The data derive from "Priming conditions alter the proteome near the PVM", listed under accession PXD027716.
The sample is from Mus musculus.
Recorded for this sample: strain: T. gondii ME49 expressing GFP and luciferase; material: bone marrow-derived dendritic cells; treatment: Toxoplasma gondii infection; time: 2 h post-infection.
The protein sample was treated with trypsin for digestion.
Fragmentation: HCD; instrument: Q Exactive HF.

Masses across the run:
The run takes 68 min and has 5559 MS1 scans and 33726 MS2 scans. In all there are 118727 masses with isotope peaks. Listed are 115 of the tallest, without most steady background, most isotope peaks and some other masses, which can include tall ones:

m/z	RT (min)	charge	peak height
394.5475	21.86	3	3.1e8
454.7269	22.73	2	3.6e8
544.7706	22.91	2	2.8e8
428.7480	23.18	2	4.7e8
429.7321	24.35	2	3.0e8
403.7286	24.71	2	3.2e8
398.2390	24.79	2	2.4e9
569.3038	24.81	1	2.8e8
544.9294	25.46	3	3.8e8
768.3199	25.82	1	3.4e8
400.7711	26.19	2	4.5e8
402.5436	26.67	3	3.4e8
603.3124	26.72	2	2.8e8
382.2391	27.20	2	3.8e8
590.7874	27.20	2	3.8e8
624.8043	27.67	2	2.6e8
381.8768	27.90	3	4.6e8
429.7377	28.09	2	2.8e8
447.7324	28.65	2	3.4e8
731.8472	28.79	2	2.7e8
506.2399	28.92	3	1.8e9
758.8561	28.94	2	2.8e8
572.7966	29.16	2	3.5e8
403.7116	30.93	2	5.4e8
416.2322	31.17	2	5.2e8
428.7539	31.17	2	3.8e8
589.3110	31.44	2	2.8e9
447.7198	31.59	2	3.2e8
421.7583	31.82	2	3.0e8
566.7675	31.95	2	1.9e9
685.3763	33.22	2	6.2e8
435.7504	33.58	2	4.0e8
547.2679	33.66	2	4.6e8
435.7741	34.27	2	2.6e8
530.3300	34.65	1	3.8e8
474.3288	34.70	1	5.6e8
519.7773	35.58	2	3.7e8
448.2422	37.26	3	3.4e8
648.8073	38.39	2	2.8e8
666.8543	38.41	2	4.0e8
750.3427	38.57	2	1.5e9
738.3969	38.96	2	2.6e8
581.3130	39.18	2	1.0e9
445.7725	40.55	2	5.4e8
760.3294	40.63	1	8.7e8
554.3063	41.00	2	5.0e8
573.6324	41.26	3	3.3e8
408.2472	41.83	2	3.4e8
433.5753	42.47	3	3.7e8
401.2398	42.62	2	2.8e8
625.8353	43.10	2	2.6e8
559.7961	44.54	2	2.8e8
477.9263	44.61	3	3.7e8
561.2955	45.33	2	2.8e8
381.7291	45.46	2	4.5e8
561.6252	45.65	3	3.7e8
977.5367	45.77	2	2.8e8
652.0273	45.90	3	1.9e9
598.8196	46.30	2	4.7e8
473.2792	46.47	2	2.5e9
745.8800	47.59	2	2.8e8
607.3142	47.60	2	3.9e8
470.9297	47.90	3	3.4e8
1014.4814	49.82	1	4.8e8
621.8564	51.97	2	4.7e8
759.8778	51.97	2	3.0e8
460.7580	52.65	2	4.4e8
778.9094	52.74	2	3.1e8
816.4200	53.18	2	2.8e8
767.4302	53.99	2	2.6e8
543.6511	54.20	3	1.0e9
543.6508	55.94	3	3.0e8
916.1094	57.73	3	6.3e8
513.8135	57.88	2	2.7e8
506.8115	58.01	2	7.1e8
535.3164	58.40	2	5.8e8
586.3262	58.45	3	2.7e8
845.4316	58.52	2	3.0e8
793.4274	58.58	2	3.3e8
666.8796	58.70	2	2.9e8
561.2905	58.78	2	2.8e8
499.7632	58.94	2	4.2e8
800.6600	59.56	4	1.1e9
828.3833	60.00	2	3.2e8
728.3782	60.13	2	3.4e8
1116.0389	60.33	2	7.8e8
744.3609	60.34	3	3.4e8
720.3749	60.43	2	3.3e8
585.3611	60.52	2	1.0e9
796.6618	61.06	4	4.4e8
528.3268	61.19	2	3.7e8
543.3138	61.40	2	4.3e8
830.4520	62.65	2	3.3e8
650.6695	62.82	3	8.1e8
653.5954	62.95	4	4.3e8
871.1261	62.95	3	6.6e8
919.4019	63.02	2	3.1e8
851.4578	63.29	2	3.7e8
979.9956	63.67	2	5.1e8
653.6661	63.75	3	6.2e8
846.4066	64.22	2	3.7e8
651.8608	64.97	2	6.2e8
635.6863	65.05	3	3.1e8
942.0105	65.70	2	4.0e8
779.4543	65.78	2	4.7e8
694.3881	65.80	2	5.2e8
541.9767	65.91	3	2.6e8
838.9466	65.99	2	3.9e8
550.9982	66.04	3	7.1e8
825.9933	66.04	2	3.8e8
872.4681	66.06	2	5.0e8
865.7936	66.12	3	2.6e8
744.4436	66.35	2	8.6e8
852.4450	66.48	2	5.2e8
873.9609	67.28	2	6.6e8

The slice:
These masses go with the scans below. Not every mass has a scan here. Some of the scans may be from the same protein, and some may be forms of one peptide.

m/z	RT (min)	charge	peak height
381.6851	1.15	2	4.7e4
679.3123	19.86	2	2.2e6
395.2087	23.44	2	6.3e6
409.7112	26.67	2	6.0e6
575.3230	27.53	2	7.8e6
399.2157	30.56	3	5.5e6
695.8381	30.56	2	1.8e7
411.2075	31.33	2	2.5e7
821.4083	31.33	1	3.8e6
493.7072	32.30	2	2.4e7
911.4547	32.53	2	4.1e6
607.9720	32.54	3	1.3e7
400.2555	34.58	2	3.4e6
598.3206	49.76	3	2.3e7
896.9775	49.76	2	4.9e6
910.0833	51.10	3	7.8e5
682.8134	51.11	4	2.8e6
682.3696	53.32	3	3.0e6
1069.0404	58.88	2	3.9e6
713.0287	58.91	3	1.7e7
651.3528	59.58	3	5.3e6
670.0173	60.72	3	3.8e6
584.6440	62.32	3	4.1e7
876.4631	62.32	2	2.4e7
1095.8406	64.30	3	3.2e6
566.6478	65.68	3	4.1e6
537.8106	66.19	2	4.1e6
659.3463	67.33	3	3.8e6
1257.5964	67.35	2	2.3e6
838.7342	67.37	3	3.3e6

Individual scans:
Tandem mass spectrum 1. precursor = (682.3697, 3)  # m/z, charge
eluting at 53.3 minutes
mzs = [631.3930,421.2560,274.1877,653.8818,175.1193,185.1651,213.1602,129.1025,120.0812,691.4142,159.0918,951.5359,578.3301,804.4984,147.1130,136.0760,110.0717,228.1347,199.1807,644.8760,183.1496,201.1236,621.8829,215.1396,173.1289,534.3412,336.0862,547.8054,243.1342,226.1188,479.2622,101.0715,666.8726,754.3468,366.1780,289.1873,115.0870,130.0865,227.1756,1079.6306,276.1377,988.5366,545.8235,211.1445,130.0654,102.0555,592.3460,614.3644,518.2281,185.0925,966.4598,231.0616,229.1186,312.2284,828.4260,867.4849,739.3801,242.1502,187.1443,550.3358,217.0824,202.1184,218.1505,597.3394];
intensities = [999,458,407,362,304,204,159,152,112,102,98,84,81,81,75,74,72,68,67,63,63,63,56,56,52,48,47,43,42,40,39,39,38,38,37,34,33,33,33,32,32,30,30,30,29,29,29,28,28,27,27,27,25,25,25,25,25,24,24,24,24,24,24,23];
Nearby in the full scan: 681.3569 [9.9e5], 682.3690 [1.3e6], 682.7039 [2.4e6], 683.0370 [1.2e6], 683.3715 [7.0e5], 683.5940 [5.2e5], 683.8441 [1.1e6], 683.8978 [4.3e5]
First choice: IVVEHIIM[Oxidation]KPSC[Trioxidation]PLFVR
P(correct): 85%
Marked peaks: 102.0555 imm(E); 110.0717 imm(H); 120.0812 imm(F); 175.1193 y1; 183.1496 PL-CO internal; 185.0925 PS internal; 185.1651 a2; 199.1807 II-CO internal; 201.1236 VE-CO internal; 211.1445 PL internal; 213.1602 b2; 227.1756 II internal; 229.1186 VE internal; 274.1877 y2; 276.1377 M[Oxidation]K internal; 312.2284 b3; 336.0862 PSC[Trioxidation] internal; 366.1780 VEH internal; 421.2560 y3; 479.2622 VEHI internal; 534.3412 y4; 550.3358 a5; 578.3301 b5; 614.3644 y5-NH3; 631.3930 y5; 691.4142 b6; 804.4984 b7; 951.5359 b8; 1079.6306 b9

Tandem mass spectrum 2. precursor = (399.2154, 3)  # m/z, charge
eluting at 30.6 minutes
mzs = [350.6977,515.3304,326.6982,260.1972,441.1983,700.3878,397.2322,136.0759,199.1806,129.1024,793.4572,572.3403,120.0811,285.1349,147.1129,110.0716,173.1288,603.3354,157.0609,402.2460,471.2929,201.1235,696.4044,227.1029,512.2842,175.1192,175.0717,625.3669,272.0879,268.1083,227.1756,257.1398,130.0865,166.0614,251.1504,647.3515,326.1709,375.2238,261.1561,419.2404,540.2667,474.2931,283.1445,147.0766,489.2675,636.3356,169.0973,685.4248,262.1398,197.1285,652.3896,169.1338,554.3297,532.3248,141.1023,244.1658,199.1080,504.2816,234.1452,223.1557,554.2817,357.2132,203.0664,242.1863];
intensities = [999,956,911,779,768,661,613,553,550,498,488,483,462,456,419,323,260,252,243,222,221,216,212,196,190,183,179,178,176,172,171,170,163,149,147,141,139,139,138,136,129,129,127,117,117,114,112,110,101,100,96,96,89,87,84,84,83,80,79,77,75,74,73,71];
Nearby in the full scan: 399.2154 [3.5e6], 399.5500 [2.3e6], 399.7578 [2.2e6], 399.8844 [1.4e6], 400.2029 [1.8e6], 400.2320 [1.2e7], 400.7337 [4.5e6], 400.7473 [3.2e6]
First choice: LSSDPALHLDK
P(correct): 99%
Marked peaks: 110.0716 imm(H); 129.1024 y1-H2O; 130.0865 y1-NH3; 147.1129 y1; 173.1288 a2; 201.1235 b2; 262.1398 y2; 357.2132 y3-H2O; 375.2238 y3; 397.2322 y7²⁺; 419.2404 PALH internal; 512.2842 y4; 532.3248 PALHL internal; 625.3669 y5; 647.3515 PALHLD internal; 696.4044 y6; 793.4572 y7

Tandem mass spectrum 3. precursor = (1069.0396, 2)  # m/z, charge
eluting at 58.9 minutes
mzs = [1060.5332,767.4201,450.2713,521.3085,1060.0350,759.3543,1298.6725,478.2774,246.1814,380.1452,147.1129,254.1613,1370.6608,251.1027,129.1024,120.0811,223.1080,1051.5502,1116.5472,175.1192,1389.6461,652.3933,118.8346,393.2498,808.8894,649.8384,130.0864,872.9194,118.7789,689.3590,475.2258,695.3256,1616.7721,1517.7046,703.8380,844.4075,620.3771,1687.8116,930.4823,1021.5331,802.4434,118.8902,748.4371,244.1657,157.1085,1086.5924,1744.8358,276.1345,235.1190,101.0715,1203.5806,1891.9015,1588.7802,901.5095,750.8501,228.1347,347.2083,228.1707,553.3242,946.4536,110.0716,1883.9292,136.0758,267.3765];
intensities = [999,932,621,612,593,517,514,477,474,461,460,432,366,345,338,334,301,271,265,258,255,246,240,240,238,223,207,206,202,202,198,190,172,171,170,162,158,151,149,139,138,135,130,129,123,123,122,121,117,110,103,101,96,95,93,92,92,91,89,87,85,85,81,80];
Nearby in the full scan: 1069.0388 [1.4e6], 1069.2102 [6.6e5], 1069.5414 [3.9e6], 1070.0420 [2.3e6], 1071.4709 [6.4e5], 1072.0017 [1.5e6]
First choice: RPWLVDYGESGEQVAGFVK
P(correct): 98%
Marked peaks: 101.0715 imm(Q); 120.0811 imm(F); 129.1024 y1-H2O; 130.0864 y1-NH3; 136.0758 imm(Y); 147.1129 y1; 228.1347 QV internal; 228.1707 y2-H2O; 246.1814 y2; 254.1613 b2; 276.1345 AGF internal; 393.2498 y3; 450.2713 y4; 521.3085 y5; 553.3242 b4; 620.3771 y6; 652.3933 b5; 695.3256 b12²⁺; 748.4371 y7; 759.3543 b13²⁺; 767.4201 b6; 808.8894 b14²⁺; 844.4075 b15²⁺; 872.9194 b16²⁺; 930.4823 b7; 946.4536 b17²⁺; 1021.5331 y10; 1060.0350 precursor-H2O²⁺; 1060.5332 precursor-NH3²⁺; 1116.5472 b9; 1203.5806 b10; 1370.6608 y13; 1389.6461 b12; 1517.7046 b13; 1588.7802 a14; 1616.7721 b14; 1687.8116 b15; 1744.8358 b16; 1883.9292 y17; 1891.9015 b17

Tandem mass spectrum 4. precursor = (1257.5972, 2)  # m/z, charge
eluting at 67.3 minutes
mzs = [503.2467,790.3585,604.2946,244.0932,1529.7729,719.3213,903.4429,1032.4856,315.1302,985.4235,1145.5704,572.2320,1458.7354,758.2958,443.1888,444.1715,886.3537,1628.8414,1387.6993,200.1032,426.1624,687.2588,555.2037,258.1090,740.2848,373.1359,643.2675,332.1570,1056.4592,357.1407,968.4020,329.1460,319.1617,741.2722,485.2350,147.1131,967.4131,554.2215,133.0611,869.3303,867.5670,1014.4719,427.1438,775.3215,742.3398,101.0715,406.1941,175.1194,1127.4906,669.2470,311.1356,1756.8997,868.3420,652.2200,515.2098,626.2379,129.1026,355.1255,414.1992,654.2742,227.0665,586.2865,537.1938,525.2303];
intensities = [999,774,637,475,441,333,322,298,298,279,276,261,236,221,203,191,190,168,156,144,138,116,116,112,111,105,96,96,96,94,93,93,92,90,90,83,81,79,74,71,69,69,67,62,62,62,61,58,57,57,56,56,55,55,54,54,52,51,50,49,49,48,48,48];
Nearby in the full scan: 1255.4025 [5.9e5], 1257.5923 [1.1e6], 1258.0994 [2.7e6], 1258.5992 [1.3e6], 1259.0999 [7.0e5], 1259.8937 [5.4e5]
First choice: DQAQEDAQVAAEILEIADTPSGDK
P(correct): 99%
Marked peaks: 101.0715 imm(Q); 129.1026 y1-H2O; 147.1131 y1; 200.1032 QA internal; 227.0665 b2-NH3; 244.0932 b2; 258.1090 QE internal; 311.1356 AQE-H2O internal; 315.1302 b3; 319.1617 y3; 329.1460 AQE internal; 355.1255 QED-H2O internal; 357.1407 PSGD internal; 373.1359 QED internal; 406.1941 y4; 414.1992 DAQV internal; 426.1624 b4-NH3; 443.1888 b4; 444.1715 AQED internal; 485.2350 y5-H2O; 503.2467 y5; 554.2215 b5-H2O; 555.2037 b5-NH3; 572.2320 b5; 586.2865 y6-H2O; 604.2946 y6; 669.2470 b6-H2O; 687.2588 b6; 719.3213 y7; 740.2848 b7-H2O; 741.2722 b7-NH3; 758.2958 b7; 790.3585 y8; 868.3420 b8-H2O; 869.3303 b8-NH3; 886.3537 b8; 903.4429 y9; 967.4131 b9-H2O; 968.4020 b9-NH3; 985.4235 b9; 1014.4719 y10-H2O; 1032.4856 y10; 1056.4592 b10; 1127.4906 b11; 1145.5704 y11; 1387.6993 y13; 1458.7354 y14; 1529.7729 y15; 1628.8414 y16; 1756.8997 y17

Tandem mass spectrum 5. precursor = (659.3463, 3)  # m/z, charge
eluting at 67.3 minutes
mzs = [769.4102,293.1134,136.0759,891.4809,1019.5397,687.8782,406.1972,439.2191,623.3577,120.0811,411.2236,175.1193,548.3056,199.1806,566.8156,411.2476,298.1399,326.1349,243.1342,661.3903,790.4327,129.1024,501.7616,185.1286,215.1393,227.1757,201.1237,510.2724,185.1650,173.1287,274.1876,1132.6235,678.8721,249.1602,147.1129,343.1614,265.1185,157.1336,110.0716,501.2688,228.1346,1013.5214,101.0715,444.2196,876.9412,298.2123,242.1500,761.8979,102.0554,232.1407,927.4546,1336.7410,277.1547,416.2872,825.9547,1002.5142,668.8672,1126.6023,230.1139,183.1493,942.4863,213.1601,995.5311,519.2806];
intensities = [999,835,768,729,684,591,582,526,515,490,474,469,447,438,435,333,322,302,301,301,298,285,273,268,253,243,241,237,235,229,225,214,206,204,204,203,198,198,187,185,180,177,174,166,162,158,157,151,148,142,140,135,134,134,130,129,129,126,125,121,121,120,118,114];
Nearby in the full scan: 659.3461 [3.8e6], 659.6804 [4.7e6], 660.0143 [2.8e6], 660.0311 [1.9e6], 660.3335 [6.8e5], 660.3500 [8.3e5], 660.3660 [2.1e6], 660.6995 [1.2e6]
First choice: [Gln->pyro-Glu]-QDVIYELIQTELHHVR
P(correct): 99%
Marked peaks: 101.0715 imm(Q); 102.0554 imm(E); 110.0716 imm(H); 136.0759 imm(Y); 175.1193 y1; 185.1650 VI-CO internal; 199.1806 LI-CO internal; 213.1601 VI internal; 215.1393 EL-CO internal; 227.1757 LI internal; 230.1139 QT internal; 242.1500 IQ internal; 243.1342 EL internal; 249.1602 IY-CO internal; 265.1185 YE-CO internal; 274.1876 y2; 277.1547 IY internal; 293.1134 YE internal; 298.1399 a3; 326.1349 b3; 406.1972 IYE internal; 411.2236 a4; 411.2476 y3; 439.2191 b4; 501.2688 y8-H2O²⁺; 501.7616 y8-NH3²⁺; 510.2724 y8²⁺; 519.2806 IYEL internal; 548.3056 y4; 566.8156 y9²⁺; 623.3577 y10²⁺; 661.3903 y5; 678.8721 y11-H2O²⁺; 687.8782 y11²⁺; 769.4102 y12²⁺; 790.4327 y6; 825.9547 y13²⁺; 891.4809 y7; 1002.5142 y8-NH3; 1019.5397 y8; 1132.6235 y9
Probably mixed in: VQDVVTPILASMIAHIDR, 3+, precursor 660.03. Ions: 228.1346 b2; 343.1614 b3; 942.4863 y8; 1013.5214 y9; 1126.6023 y10; 1336.7410 y12

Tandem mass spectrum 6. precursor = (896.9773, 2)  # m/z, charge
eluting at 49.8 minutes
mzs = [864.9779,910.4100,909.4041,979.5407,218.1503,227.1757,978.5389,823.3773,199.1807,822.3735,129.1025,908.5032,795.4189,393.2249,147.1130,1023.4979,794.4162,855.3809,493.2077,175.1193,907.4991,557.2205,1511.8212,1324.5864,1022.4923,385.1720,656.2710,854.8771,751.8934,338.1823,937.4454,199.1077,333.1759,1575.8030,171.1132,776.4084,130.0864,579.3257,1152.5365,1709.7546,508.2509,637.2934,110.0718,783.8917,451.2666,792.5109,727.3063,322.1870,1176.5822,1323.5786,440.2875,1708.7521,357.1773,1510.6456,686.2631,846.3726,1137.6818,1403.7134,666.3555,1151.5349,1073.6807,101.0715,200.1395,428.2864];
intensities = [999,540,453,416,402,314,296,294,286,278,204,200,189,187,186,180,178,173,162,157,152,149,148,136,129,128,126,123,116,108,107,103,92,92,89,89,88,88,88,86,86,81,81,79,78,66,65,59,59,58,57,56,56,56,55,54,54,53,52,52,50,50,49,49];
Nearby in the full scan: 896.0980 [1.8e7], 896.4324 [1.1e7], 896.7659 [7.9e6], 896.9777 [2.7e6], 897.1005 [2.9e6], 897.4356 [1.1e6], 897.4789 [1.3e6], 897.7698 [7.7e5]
First choice: LIVNLM[Oxidation]RPLAYC[Carbamidomethyl]DAK
P(correct): 99%
Marked peaks: 129.1025 y1-H2O; 130.0864 y1-NH3; 147.1130 y1; 199.1807 a2; 200.1395 y2-H2O; 218.1503 y2; 227.1757 b2; 333.1759 y3; 440.2875 b4; 493.2077 y4; 656.2710 y5; 727.3063 y6; 751.8934 y13-CH4SO²⁺; 783.8917 y13²⁺; 792.5109 b7-CH4SO; 864.9779 precursor-CH4SO²⁺; 937.4454 y8; 1073.6807 b10-CH4SO; 1137.6818 b10; 1176.5822 y10-CH4SO; 1403.7134 y12-CH4SO; 1575.8030 b13
Probably mixed in: LSHLGASQLAPTGEGDELSGQEDAFR, 3+, precursor 895.76. Ions: 175.1193 y1; 322.1870 y2; 338.1823 b3; 393.2249 y3; 451.2666 b4; 508.2509 y4; 579.3257 b6; 637.2934 y5; 666.3555 b7; 794.4162 b8; 822.3735 y7; 907.4991 b9; 909.4041 y8; 978.5389 b10; 1022.4923 y9; 1151.5349 y10; 1323.5786 y12

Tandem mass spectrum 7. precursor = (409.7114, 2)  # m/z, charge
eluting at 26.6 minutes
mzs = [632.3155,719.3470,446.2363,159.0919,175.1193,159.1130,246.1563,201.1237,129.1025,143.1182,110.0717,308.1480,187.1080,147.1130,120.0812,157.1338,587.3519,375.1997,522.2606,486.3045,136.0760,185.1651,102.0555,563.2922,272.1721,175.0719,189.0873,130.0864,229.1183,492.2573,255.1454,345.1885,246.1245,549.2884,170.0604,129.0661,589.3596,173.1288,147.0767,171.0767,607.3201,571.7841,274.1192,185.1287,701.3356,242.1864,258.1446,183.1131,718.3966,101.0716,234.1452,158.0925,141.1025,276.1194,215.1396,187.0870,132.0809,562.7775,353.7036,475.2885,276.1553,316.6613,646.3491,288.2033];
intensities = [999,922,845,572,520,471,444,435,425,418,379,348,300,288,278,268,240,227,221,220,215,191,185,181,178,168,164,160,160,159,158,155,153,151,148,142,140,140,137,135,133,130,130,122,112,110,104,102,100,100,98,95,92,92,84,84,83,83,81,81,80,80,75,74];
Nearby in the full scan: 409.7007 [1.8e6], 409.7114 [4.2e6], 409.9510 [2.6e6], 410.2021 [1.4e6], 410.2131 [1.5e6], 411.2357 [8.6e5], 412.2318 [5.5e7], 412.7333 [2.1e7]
First choice: VSWAEAR
P(correct): 99%
Marked peaks: 102.0555 imm(E); 158.0925 y1-NH3; 159.0919 imm(W); 159.1130 a2; 175.1193 y1; 187.1080 b2; 246.1245 SW-CO internal; 246.1563 y2; 274.1192 SW internal; 308.1480 y5-NH3²⁺; 316.6613 y5²⁺; 345.1885 a3; 375.1997 y3; 446.2363 y4; 632.3155 y5; 701.3356 y6-H2O; 719.3470 y6

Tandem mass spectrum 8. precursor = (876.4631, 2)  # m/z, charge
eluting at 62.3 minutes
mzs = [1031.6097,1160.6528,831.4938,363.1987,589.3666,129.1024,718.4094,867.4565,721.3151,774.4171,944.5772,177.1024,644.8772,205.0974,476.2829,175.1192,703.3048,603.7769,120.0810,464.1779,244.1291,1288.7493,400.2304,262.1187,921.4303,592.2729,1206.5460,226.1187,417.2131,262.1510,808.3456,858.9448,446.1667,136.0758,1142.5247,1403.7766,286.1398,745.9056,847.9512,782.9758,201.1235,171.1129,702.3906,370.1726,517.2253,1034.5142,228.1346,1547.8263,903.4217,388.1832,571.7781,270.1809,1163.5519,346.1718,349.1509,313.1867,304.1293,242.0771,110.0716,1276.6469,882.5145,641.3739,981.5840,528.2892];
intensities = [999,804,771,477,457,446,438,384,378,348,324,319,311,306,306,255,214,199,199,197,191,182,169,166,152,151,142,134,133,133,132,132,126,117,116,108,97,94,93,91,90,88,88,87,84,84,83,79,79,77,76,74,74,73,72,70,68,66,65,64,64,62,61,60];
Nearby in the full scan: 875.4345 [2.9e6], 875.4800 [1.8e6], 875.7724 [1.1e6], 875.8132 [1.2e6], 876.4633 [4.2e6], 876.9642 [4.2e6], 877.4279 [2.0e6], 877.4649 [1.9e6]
First choice: GFGSDKESILELITSR
P(correct): 99%
Marked peaks: 120.0810 imm(F); 175.1192 y1; 177.1024 a2; 201.1235 SI internal; 205.0974 b2; 244.1291 DK internal; 262.1187 b3; 262.1510 y2; 346.1718 y3-NH3; 349.1509 b4; 363.1987 y3; 388.1832 GSDK internal; 446.1667 b5-H2O; 464.1779 b5; 476.2829 y4; 589.3666 y5; 592.2729 b6; 644.8772 y11²⁺; 702.3906 y12²⁺; 703.3048 b7-H2O; 718.4094 y6; 721.3151 b7; 745.9056 y13²⁺; 774.4171 y14²⁺; 808.3456 b8; 831.4938 y7; 847.9512 y15²⁺; 867.4565 precursor-H2O²⁺; 903.4217 b9-H2O; 921.4303 b9; 944.5772 y8; 1031.6097 y9; 1034.5142 b10; 1160.6528 y10; 1163.5519 b11; 1276.6469 b12; 1288.7493 y11; 1403.7766 y12; 1547.8263 y14

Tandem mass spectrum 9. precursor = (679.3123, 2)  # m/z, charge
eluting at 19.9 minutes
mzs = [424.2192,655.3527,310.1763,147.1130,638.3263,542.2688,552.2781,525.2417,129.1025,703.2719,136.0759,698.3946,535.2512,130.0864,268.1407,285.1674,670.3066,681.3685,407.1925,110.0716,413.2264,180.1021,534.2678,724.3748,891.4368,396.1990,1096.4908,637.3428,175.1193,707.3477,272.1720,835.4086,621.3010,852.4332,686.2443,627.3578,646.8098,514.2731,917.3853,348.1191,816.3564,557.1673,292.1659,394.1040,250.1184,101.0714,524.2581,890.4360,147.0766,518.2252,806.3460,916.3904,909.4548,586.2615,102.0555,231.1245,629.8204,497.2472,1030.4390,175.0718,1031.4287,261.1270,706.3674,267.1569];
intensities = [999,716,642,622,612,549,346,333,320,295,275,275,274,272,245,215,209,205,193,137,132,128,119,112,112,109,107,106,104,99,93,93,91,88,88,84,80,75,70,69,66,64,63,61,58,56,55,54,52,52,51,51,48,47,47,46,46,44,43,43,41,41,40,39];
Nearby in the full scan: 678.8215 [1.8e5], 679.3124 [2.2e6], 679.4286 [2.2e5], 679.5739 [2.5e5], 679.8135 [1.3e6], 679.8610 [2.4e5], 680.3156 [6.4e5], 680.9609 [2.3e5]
First choice: QRQEIC[Trioxidation]QNYK
P(correct): 90%
Marked peaks: 101.0714 a1; 102.0555 imm(E); 129.1025 y1-H2O; 130.0864 y1-NH3; 136.0759 imm(Y); 147.1130 y1; 267.1569 b2-H2O; 268.1407 b2-NH3; 285.1674 b2; 292.1659 y2-H2O; 310.1763 y2; 394.1040 C[Trioxidation]QN internal; 396.1990 b3-NH3; 407.1925 y3-NH3; 413.2264 b3; 424.2192 y3; 514.2731 a4; 524.2581 b4-H2O; 525.2417 b4-NH3; 534.2678 y4-H2O; 535.2512 y4-NH3; 542.2688 b4; 552.2781 y4; 557.1673 C[Trioxidation]QNY internal; 627.3578 a5; 637.3428 b5-H2O; 638.3263 b5-NH3; 655.3527 b5; 670.3066 precursor-H2O²⁺; 686.2443 y5-NH3; 703.2719 y5; 806.3460 b6; 816.3564 y6; 916.3904 b7-H2O; 917.3853 b7-NH3; 1030.4390 b8-H2O; 1031.4287 b8-NH3

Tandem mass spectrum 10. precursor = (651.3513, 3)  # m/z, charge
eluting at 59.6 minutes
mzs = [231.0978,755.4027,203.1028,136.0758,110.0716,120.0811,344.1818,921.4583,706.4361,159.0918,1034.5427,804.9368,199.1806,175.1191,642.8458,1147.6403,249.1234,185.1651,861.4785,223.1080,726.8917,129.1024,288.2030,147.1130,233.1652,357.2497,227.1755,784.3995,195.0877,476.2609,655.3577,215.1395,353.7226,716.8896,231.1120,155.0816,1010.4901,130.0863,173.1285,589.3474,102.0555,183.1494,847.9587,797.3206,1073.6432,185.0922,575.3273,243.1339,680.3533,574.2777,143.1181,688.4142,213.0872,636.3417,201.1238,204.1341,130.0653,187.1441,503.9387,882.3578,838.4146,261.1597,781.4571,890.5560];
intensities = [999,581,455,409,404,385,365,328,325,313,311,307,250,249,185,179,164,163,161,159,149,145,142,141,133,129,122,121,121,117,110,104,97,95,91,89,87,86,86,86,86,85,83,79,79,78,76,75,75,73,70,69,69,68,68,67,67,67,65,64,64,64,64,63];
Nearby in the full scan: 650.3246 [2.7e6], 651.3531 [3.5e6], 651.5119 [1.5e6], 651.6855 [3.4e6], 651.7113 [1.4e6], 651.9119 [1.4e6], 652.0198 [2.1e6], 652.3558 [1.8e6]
First choice: TELVGPAHLIHEFVAYR
P(correct): 99%
Marked peaks: 102.0555 imm(E); 110.0716 imm(H); 120.0811 imm(F); 136.0758 imm(Y); 155.0816 GP internal; 175.1191 y1; 199.1806 LI-CO internal; 203.1028 a2; 213.0872 b2-H2O; 215.1395 EL-CO internal; 227.1755 LI internal; 231.0978 b2; 243.1339 EL internal; 344.1818 b3; 642.8458 y10²⁺; 655.3577 y5; 726.8917 y12²⁺; 755.4027 y13²⁺; 784.3995 y6; 804.9368 y14²⁺; 861.4785 y15²⁺; 921.4583 y7; 1034.5427 y8

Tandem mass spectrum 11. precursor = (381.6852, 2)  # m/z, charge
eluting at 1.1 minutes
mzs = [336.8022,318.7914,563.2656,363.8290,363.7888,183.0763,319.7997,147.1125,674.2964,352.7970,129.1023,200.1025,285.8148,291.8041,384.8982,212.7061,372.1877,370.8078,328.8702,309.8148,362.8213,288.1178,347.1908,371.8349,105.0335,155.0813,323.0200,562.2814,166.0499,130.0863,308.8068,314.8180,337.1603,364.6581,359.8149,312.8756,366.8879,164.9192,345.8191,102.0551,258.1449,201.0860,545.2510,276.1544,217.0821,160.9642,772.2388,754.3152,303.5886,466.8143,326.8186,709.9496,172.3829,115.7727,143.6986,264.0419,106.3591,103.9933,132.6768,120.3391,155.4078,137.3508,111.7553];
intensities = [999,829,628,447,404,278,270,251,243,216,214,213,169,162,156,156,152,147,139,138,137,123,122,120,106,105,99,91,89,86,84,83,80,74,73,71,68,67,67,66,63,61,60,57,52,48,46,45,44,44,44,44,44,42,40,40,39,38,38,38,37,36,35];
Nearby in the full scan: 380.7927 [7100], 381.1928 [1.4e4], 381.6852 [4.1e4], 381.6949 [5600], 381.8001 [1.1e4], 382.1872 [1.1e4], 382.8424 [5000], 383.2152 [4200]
First choice: AQSEAEK
P(correct): 90%
Marked peaks: 102.0551 imm(E); 129.1023 y1-H2O; 130.0863 y1-NH3; 147.1125 y1; 183.0763 b2-NH3; 200.1025 b2; 258.1449 y2-H2O; 276.1544 y2; 288.1178 SEA internal; 337.1603 y6-H2O²⁺; 347.1908 y3; 545.2510 y5-H2O; 563.2656 y5; 674.2964 y6-NH3

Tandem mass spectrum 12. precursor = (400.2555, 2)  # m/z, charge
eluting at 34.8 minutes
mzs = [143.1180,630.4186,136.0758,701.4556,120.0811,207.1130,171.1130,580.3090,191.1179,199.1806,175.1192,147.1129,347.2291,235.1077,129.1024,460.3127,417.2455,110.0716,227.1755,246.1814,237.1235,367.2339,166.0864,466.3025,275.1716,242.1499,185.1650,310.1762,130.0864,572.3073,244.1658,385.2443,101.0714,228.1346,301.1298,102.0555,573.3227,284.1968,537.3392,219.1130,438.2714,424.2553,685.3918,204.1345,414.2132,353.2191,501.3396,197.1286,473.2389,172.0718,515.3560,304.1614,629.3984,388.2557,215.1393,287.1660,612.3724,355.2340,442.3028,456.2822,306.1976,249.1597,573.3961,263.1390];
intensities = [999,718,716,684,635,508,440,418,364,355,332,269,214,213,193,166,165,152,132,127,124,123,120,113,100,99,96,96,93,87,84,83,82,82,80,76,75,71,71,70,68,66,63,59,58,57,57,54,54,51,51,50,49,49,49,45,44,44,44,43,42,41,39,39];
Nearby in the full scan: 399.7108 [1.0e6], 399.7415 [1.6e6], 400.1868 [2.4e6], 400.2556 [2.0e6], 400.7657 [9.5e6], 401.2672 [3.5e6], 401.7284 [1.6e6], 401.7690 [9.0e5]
First choice: GLQLIAGK
P(correct): 95%
Marked peaks: 101.0714 imm(Q); 129.1024 y1-H2O; 130.0864 y1-NH3; 143.1180 a2; 147.1129 y1; 171.1130 b2; 204.1345 y2; 275.1716 y3; 388.2557 y4; 501.3396 y5; 612.3724 y6-NH3; 629.3984 y6

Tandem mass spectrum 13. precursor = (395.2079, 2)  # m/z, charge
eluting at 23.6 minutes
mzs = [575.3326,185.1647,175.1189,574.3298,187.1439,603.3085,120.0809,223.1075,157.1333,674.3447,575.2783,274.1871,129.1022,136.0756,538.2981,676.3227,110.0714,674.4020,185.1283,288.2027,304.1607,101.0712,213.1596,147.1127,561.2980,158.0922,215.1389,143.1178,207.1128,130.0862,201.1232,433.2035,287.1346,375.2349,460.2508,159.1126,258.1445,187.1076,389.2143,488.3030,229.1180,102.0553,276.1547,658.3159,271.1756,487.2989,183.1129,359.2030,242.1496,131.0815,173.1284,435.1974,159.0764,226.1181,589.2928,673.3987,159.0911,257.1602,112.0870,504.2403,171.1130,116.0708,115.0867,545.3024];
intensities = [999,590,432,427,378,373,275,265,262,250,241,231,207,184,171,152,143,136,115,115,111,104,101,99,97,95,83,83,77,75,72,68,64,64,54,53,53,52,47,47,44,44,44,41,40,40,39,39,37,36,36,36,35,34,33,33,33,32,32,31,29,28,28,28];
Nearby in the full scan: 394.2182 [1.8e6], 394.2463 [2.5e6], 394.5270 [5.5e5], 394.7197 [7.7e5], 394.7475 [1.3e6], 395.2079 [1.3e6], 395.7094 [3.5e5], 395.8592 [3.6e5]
First choice: TLADDVR
P(correct): 95%
Marked peaks: 112.0870 imm(R-NH3); 158.0922 y1-NH3; 175.1189 y1; 187.1439 a2; 215.1389 b2; 257.1602 y2-NH3; 274.1871 y2; 389.2143 y3; 504.2403 y4; 575.2783 y5

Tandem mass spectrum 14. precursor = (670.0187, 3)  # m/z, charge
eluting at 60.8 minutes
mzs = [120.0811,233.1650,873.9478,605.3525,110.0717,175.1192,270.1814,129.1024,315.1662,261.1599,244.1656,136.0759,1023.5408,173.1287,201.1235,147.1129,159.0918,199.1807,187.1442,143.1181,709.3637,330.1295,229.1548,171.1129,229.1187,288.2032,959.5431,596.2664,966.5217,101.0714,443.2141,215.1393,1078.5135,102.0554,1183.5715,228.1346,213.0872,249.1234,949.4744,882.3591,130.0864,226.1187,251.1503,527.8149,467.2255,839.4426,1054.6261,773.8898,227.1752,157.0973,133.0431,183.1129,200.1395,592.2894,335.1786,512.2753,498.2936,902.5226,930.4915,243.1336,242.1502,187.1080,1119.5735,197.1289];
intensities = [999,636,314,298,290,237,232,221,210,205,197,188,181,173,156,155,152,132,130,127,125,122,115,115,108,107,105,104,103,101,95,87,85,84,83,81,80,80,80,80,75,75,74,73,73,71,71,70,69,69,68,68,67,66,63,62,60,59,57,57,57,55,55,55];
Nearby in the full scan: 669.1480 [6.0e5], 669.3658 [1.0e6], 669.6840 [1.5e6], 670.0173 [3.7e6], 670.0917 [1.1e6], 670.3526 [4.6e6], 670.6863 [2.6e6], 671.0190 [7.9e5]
First choice: VGILDVDLC[Carbamidomethyl]GPSIPHM[Oxidation]LR
P(correct): 99%
Marked peaks: 110.0717 imm(H); 129.1024 a2; 133.0431 imm(C(cam)); 157.0973 b2; 175.1192 y1; 270.1814 b3; 288.2032 y2; 330.1295 DVD internal; 335.1786 y5²⁺; 443.2141 LDVD internal; 498.2936 b5; 512.2753 y9²⁺; 592.2894 y10²⁺; 605.3525 y5-CH4SO; 902.5226 y8-CH4SO; 959.5431 y9-CH4SO; 966.5217 y8; 1023.5408 y9; 1119.5735 y10-CH4SO; 1183.5715 y10

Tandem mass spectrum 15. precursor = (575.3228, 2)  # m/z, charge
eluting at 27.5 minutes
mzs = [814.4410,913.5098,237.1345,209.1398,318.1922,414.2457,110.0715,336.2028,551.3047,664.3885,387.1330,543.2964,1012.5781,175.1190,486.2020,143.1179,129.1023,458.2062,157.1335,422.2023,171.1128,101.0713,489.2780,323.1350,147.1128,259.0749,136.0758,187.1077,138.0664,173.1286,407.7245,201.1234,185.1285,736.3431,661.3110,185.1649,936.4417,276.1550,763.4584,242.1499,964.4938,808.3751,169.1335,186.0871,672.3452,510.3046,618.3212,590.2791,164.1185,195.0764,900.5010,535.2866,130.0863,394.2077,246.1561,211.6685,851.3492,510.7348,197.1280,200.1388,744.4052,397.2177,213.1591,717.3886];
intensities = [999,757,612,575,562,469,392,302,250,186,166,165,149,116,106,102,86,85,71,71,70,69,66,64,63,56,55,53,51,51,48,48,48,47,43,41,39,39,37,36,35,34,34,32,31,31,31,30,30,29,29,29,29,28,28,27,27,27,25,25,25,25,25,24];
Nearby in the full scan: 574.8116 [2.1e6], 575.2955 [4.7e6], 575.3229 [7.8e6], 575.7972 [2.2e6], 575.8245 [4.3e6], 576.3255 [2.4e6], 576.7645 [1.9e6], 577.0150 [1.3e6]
First choice: HVVPVESGLGR
P(correct): 99%
Marked peaks: 110.0715 imm(H); 143.1179 GL-CO internal; 169.1335 VP-CO internal; 171.1128 GL internal; 175.1190 y1; 197.1280 VP internal; 209.1398 a2; 237.1345 b2; 318.1922 b3-H2O; 336.2028 b3; 394.2077 b8-H2O²⁺; 407.7245 y8²⁺; 489.2780 y5; 618.3212 y6; 717.3886 y7; 814.4410 y8; 900.5010 b9-H2O; 913.5098 y9; 1012.5781 y10

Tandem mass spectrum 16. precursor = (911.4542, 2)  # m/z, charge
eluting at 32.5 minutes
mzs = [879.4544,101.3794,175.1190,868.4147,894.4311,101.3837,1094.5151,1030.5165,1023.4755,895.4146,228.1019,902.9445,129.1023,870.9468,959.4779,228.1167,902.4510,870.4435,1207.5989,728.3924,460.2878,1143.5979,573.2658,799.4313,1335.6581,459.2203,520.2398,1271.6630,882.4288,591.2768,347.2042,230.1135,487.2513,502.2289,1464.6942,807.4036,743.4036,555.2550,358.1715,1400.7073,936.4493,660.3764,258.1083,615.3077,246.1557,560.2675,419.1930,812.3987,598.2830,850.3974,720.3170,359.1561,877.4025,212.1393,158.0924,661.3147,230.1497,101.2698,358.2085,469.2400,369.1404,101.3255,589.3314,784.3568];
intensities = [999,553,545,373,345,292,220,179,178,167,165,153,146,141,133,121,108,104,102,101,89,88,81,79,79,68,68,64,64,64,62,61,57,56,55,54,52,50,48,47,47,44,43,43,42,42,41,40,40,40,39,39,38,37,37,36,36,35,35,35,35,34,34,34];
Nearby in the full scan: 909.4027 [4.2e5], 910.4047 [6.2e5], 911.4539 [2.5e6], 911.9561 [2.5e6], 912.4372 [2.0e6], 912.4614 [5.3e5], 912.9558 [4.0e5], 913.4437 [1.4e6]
First choice: KTQEQLASEM[Oxidation]AELTAR
P(correct): 99%
Marked peaks: 158.0924 y1-NH3; 175.1190 y1; 212.1393 b2-H2O; 230.1497 b2; 246.1557 y2; 347.2042 y3; 358.2085 b3; 359.1561 TQE internal; 460.2878 y4; 469.2400 b4-H2O; 487.2513 b4; 573.2658 b10-NH3²⁺; 589.3314 y5; 598.2830 b5-NH3; 615.3077 b5; 728.3924 b6; 743.4036 y7-CH4SO; 799.4313 b7; 807.4036 y7; 879.4544 precursor-CH4SO²⁺; 902.4510 precursor-H2O²⁺; 902.9445 precursor-NH3²⁺; 936.4493 y8; 959.4779 y9-CH4SO; 1023.4755 y9; 1030.5165 y10-CH4SO; 1094.5151 y10; 1143.5979 y11-CH4SO; 1207.5989 y11; 1271.6630 y12-CH4SO; 1335.6581 y12; 1400.7073 y13-CH4SO; 1464.6942 y13

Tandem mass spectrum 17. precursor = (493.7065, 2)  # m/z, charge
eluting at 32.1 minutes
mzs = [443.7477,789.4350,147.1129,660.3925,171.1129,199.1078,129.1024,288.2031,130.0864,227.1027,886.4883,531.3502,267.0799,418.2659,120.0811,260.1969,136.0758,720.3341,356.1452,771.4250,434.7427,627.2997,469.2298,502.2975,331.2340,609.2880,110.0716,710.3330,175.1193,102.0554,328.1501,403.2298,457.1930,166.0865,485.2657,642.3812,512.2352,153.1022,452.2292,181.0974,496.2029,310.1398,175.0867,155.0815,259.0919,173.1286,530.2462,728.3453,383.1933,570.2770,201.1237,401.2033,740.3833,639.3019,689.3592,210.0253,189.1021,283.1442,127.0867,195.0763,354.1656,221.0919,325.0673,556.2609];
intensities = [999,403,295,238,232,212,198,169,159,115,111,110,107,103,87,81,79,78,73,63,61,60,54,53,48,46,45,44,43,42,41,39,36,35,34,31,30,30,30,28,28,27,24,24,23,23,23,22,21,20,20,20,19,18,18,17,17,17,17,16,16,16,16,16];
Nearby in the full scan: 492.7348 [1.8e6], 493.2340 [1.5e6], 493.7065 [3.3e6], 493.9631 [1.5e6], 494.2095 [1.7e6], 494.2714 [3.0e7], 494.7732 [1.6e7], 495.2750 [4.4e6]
First choice: not identified
Part of the spectrum fits: TPEELSAIK, 2+, precursor 494.27. Ions: 147.1129 y1; 199.1078 b2; 260.1969 y2; 328.1501 b3; 331.2340 y3; 418.2659 y4; 457.1930 b4; 531.3502 y5; 570.2770 b5; 660.3925 y6; 728.3453 b7; 789.4350 y7; 886.4883 y8

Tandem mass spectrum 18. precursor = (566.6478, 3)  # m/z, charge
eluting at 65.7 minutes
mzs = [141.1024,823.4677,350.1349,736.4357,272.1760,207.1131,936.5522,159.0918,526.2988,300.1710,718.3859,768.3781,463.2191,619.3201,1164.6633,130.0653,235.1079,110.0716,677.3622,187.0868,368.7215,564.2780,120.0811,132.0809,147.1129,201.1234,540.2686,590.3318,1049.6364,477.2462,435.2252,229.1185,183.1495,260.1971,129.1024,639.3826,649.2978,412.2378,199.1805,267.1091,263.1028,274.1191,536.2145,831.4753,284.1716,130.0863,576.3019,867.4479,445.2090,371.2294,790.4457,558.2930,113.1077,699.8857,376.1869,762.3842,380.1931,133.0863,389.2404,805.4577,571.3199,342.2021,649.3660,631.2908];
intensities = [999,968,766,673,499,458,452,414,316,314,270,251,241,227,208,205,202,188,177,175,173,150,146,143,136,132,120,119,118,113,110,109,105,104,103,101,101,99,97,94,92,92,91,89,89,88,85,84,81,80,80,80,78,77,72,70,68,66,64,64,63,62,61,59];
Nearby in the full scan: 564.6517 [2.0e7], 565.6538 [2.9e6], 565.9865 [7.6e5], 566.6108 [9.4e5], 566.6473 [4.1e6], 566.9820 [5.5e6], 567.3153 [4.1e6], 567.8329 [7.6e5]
First choice: IWSFDLLSPLHELK
P(correct): 99%
Marked peaks: 110.0716 imm(H); 120.0811 imm(F); 129.1024 y1-H2O; 130.0863 y1-NH3; 147.1129 y1; 159.0918 imm(W); 201.1234 LS internal; 207.1131 SF-CO internal; 229.1185 DL internal; 235.1079 SF internal; 260.1971 y2; 263.1028 FD internal; 267.1091 HE internal; 272.1760 a2; 274.1191 WS internal; 300.1710 b2; 342.2021 DLL internal; 350.1349 SFD internal; 368.7215 y6²⁺; 371.2294 y3-H2O; 376.1869 FDL internal; 380.1931 LHE internal; 389.2404 y3; 412.2378 y7²⁺; 463.2191 SFDL internal; 477.2462 PLHE internal; 526.2988 y4; 536.2145 WSFD internal; 590.3318 PLHEL internal; 631.2908 b5-H2O; 639.3826 y5; 649.2978 b5; 699.8857 y12²⁺; 736.4357 y6; 762.3842 b6; 805.4577 y7-H2O; 823.4677 y7; 936.5522 y8; 1049.6364 y9; 1164.6633 y10

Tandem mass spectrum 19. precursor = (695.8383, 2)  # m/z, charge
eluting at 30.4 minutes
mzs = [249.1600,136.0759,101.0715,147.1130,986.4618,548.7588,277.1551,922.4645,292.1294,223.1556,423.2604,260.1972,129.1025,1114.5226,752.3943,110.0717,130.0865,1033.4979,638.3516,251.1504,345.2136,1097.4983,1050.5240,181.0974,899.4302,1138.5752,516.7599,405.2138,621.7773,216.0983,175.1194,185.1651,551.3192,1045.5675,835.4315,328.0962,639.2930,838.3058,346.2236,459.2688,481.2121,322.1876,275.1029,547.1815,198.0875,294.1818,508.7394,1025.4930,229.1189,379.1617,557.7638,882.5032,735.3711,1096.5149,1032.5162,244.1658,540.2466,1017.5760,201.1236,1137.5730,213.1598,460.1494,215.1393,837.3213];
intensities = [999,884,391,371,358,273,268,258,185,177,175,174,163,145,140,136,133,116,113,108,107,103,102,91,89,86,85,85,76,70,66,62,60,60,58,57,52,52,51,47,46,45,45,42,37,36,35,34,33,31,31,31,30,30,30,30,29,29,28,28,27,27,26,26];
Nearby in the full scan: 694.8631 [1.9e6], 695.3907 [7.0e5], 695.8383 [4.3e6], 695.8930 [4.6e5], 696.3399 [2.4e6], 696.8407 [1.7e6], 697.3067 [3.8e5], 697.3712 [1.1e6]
First choice: LYQSM[Oxidation]NSQYLK
P(correct): 99%
Marked peaks: 101.0715 imm(Q); 129.1025 y1-H2O; 130.0865 y1-NH3; 136.0759 imm(Y); 147.1130 y1; 198.0875 QS-H2O internal; 216.0983 QS internal; 249.1600 a2; 260.1972 y2; 277.1551 b2; 292.1294 YQ internal; 379.1617 YQS internal; 405.2138 b3; 423.2604 y3; 548.7588 y9-H2O²⁺; 551.3192 y4; 557.7638 y9²⁺; 638.3516 y5; 735.3711 y6-NH3; 752.3943 y6; 835.4315 y7-CH4SO; 899.4302 y7; 922.4645 y8-CH4SO; 986.4618 y8; 1050.5240 y9-CH4SO; 1096.5149 y9-H2O; 1097.4983 y9-NH3; 1114.5226 y9

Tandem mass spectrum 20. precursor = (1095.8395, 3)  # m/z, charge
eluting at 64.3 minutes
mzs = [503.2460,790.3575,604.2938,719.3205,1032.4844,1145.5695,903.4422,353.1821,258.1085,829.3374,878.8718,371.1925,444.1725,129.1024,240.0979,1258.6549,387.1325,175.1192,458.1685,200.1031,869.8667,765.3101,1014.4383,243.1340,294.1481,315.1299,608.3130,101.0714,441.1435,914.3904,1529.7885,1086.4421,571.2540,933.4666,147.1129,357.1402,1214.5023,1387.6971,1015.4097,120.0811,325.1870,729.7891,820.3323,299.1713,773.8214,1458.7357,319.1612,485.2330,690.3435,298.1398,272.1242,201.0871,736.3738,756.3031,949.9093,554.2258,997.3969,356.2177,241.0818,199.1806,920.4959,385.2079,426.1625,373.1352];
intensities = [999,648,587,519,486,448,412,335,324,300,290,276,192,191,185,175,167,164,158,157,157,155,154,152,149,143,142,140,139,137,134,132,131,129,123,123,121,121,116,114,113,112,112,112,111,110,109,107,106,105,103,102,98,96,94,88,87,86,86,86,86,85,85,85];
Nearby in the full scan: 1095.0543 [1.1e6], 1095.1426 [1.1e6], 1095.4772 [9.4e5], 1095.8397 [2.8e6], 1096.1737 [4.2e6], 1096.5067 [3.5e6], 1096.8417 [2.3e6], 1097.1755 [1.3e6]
Compared with scan 4, this peptide measures about 771.32 Da heavier. Recurring here: that scan's y6, y7, y8, y9, y10, y11, y13 and y14. Moved by the same mass: that scan's b2 to 1015.4097 (b9 here), b3 to 1086.4421 (b10 here), b4 to 1214.5023 (b11 here).
First choice: EEGGENRDQAQEDAQVAAEILEIADTPSGDK
P(correct): 99%
Marked peaks: 101.0714 imm(Q); 129.1024 y1-H2O; 147.1129 y1; 200.1031 QA internal; 201.0871 AE internal; 240.0979 QE-H2O internal; 241.0818 b2-H2O; 243.1340 EI internal; 258.1085 QE internal; 272.1242 AAE internal; 299.1713 AQV internal; 315.1299 DQA internal; 319.1612 y3; 356.2177 EIL internal; 357.1402 PSGD internal; 371.1925 VAAE internal; 373.1352 b4; 385.2079 AAEI internal; 444.1725 AQED internal; 485.2330 y5-H2O; 503.2460 y5; 604.2938 y6; 719.3205 y7; 729.7891 b13²⁺; 756.3031 b14-H2O²⁺; 765.3101 b14²⁺; 790.3575 y8; 820.3323 b15-H2O²⁺; 829.3374 b15²⁺; 869.8667 b16-H2O²⁺; 878.8718 b16²⁺; 903.4422 y9; 914.3904 b17²⁺; 949.9093 b18²⁺; 997.3969 b9-H2O; 1014.4383 b19²⁺; 1015.4097 b9; 1032.4844 y10; 1086.4421 b10; 1145.5695 y11; 1214.5023 b11; 1258.6549 y12; 1387.6971 y13; 1458.7357 y14

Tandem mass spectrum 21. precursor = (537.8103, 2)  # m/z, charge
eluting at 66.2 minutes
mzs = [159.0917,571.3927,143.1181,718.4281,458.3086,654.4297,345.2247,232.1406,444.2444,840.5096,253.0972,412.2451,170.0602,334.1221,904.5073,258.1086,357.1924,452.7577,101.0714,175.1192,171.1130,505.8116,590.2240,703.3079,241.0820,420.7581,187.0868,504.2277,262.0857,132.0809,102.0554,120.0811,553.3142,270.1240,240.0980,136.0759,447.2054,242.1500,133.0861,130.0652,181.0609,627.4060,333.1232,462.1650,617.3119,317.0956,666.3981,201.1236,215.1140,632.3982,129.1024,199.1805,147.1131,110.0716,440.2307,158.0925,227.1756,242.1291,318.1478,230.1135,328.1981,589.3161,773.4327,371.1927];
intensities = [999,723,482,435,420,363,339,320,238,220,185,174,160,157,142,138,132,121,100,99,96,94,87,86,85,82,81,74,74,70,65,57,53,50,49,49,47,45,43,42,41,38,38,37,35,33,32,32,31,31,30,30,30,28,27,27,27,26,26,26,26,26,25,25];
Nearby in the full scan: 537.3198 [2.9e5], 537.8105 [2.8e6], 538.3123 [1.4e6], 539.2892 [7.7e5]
First choice: GLWM[Oxidation]LLLGR
P(correct): 99%
Marked peaks: 143.1181 a2; 158.0925 y1-NH3; 159.0917 imm(W); 171.1130 b2; 175.1192 y1; 199.1805 LL-CO internal; 215.1140 y2-NH3; 227.1756 LL internal; 232.1406 y2; 328.1981 y3-NH3; 334.1221 WM[Oxidation] internal; 345.2247 y3; 357.1924 b3; 420.7581 y7-CH4SO²⁺; 440.2307 b4-CH4SO; 444.2444 y7-NH3²⁺; 447.2054 LWM[Oxidation] internal; 452.7577 y7²⁺; 458.3086 y4; 504.2277 b4; 505.8116 precursor-CH4SO²⁺; 553.3142 b5-CH4SO; 571.3927 y5; 589.3161 a5; 617.3119 b5; 654.4297 y6-CH4SO; 666.3981 b6-CH4SO; 718.4281 y6; 840.5096 y7-CH4SO; 904.5073 y7

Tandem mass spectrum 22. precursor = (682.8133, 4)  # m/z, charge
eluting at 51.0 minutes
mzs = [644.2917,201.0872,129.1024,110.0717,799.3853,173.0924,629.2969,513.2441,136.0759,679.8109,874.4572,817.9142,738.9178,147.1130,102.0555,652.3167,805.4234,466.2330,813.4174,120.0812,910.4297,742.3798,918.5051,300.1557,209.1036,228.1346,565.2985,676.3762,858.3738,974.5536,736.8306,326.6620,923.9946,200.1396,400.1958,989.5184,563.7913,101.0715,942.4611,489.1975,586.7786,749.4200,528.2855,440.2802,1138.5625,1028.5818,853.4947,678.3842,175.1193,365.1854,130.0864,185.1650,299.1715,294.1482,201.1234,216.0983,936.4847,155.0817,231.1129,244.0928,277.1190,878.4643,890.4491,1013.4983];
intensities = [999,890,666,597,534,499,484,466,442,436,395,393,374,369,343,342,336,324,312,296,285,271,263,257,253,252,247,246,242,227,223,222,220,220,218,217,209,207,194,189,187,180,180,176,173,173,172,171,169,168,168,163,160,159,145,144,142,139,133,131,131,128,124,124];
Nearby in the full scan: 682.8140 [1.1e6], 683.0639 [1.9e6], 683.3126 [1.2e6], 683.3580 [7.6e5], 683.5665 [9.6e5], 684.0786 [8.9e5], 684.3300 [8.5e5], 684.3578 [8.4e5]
First choice: RGSVHDFPEFDANQDAEALYTAM[Oxidation]K
P(correct): 99%
Marked peaks: 101.0715 imm(Q); 102.0555 imm(E); 110.0717 imm(H); 120.0812 imm(F); 129.1024 y1-H2O; 130.0864 y1-NH3; 136.0759 imm(Y); 147.1130 y1; 155.0817 TA-H2O internal; 173.0924 TA internal; 201.0872 AE internal; 216.0983 QD-CO internal; 244.0928 QD internal; 277.1190 y2-NH3; 294.1482 y2; 326.6620 b6²⁺; 365.1854 y3; 400.1958 b7²⁺; 466.2330 y4; 489.1975 DFPE internal; 513.2441 b9²⁺; 565.2985 y5-CH4SO; 586.7786 b10²⁺; 629.2969 y5; 644.2917 b11²⁺; 652.3167 b6; 678.3842 y6-CH4SO; 679.8109 b12²⁺; 736.8306 b13²⁺; 742.3798 y6; 749.4200 y7-CH4SO; 799.3853 b7; 813.4174 y7; 858.3738 b15²⁺; 878.4643 y8-CH4SO; 942.4611 y8; 1013.4983 y9

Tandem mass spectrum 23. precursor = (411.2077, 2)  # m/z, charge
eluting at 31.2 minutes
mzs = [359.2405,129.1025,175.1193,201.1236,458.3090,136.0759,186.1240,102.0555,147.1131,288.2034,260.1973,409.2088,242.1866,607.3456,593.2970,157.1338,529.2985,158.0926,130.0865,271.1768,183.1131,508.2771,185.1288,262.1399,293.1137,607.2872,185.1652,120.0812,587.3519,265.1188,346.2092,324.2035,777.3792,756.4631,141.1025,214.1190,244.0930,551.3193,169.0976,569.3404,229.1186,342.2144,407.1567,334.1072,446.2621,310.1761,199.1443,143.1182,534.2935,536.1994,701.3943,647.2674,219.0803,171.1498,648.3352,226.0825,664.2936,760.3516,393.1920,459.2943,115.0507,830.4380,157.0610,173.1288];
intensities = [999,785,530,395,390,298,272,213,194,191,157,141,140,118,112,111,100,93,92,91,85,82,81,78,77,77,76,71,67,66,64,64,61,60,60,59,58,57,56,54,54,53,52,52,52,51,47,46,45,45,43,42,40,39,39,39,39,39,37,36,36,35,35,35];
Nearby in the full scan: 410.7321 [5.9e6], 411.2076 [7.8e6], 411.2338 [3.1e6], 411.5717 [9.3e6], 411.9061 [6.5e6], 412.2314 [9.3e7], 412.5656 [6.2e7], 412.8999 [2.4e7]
First choice: DLM[Oxidation]ADLK
P(correct): 90%
Marked peaks: 129.1025 y1-H2O; 130.0865 y1-NH3; 147.1131 y1; 201.1236 a2; 229.1186 b2; 242.1866 y2-H2O; 260.1973 y2; 446.2621 y4; 529.2985 y5-CH4SO; 593.2970 y5

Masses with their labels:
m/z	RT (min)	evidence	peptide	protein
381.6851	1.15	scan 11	AQSEAEK	Msn (or a close relative)
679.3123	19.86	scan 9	QRQEIC[Trioxidation]QNYK	Anxa6
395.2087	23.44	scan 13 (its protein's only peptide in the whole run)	TLADDVR	Diaph2 (rests on one peptide)
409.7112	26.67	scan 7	VSWAEAR	Slc2a6
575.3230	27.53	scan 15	HVVPVESGLGR	Apaf1
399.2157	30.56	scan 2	LSSDPALHLDK	Slc2a6
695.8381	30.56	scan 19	LYQSM[Oxidation]NSQYLK	Ctsa
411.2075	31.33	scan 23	DLM[Oxidation]ADLK	Anxa6
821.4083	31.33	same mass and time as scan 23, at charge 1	DLM[Oxidation]ADLK	Anxa6
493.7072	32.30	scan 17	unknown	-
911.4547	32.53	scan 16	KTQEQLASEM[Oxidation]AELTAR	Msn
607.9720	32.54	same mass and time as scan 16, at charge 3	KTQEQLASEM[Oxidation]AELTAR	Msn
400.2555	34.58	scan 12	GLQLIAGK	Apaf1
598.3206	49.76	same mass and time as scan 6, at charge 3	LIVNLM[Oxidation]RPLAYC[Carbamidomethyl]DAK	Anxa6
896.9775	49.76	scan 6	LIVNLM[Oxidation]RPLAYC[Carbamidomethyl]DAK	Anxa6
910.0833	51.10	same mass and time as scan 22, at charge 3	RGSVHDFPEFDANQDAEALYTAM[Oxidation]K	Anxa6
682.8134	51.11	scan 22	RGSVHDFPEFDANQDAEALYTAM[Oxidation]K	Anxa6
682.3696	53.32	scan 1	IVVEHIIM[Oxidation]KPSC[Trioxidation]PLFVR	Tmem33
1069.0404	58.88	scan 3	RPWLVDYGESGEQVAGFVK	Ctsa
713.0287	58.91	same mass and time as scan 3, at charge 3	RPWLVDYGESGEQVAGFVK	Ctsa
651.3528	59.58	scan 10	TELVGPAHLIHEFVAYR	Apaf1
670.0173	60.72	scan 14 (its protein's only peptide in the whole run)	VGILDVDLC[Carbamidomethyl]GPSIPHM[Oxidation]LR	Nubp2 (rests on one peptide)
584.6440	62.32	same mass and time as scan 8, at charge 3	GFGSDKESILELITSR	Anxa6
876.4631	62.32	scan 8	GFGSDKESILELITSR	Anxa6
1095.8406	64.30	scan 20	EEGGENRDQAQEDAQVAAEILEIADTPSGDK	Anxa6
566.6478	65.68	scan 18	IWSFDLLSPLHELK	Apaf1
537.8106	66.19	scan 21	GLWM[Oxidation]LLLGR	Slc2a6
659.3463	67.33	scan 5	[Gln->pyro-Glu]-QDVIYELIQTELHHVR	Arhgef2
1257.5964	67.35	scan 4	DQAQEDAQVAAEILEIADTPSGDK	Anxa6
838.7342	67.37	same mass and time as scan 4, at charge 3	DQAQEDAQVAAEILEIADTPSGDK	Anxa6

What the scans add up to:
- Scans 2, 7 and 21: 3 peptides of Solute carrier family 2, facilitated glucose transporter member 6 (Slc2a6, Q3UDF0). These scans cover residues 67-77, 130-138 and 260-266 of its 497 residues.
- Scans 3 and 19: 2 peptides of Lysosomal protective protein (Ctsa, P16675). These scans cover residues 367-377 and 418-436 of its 474 residues.
- Scans 4, 6, 8, 9, 20, 22 and 23: 7 peptides of Annexin A6 (Anxa6, P14824). These scans cover residues 11-50, 54-63, 85-99, 412-418 and 510-540 of its 673 residues.
- Scans 10, 12, 15 and 18: 4 peptides of Apoptotic protease-activating factor 1 (Apaf1, O88879). These scans cover residues 278-288, 514-530, 945-952 and 1111-1124 of its 1249 residues.
- Scans 11 and 16: 2 peptides of Moesin (Msn, P26041). These scans cover residues 382-388 and 412-427 of its 577 residues. 1 of the peptides could also come from a close relative.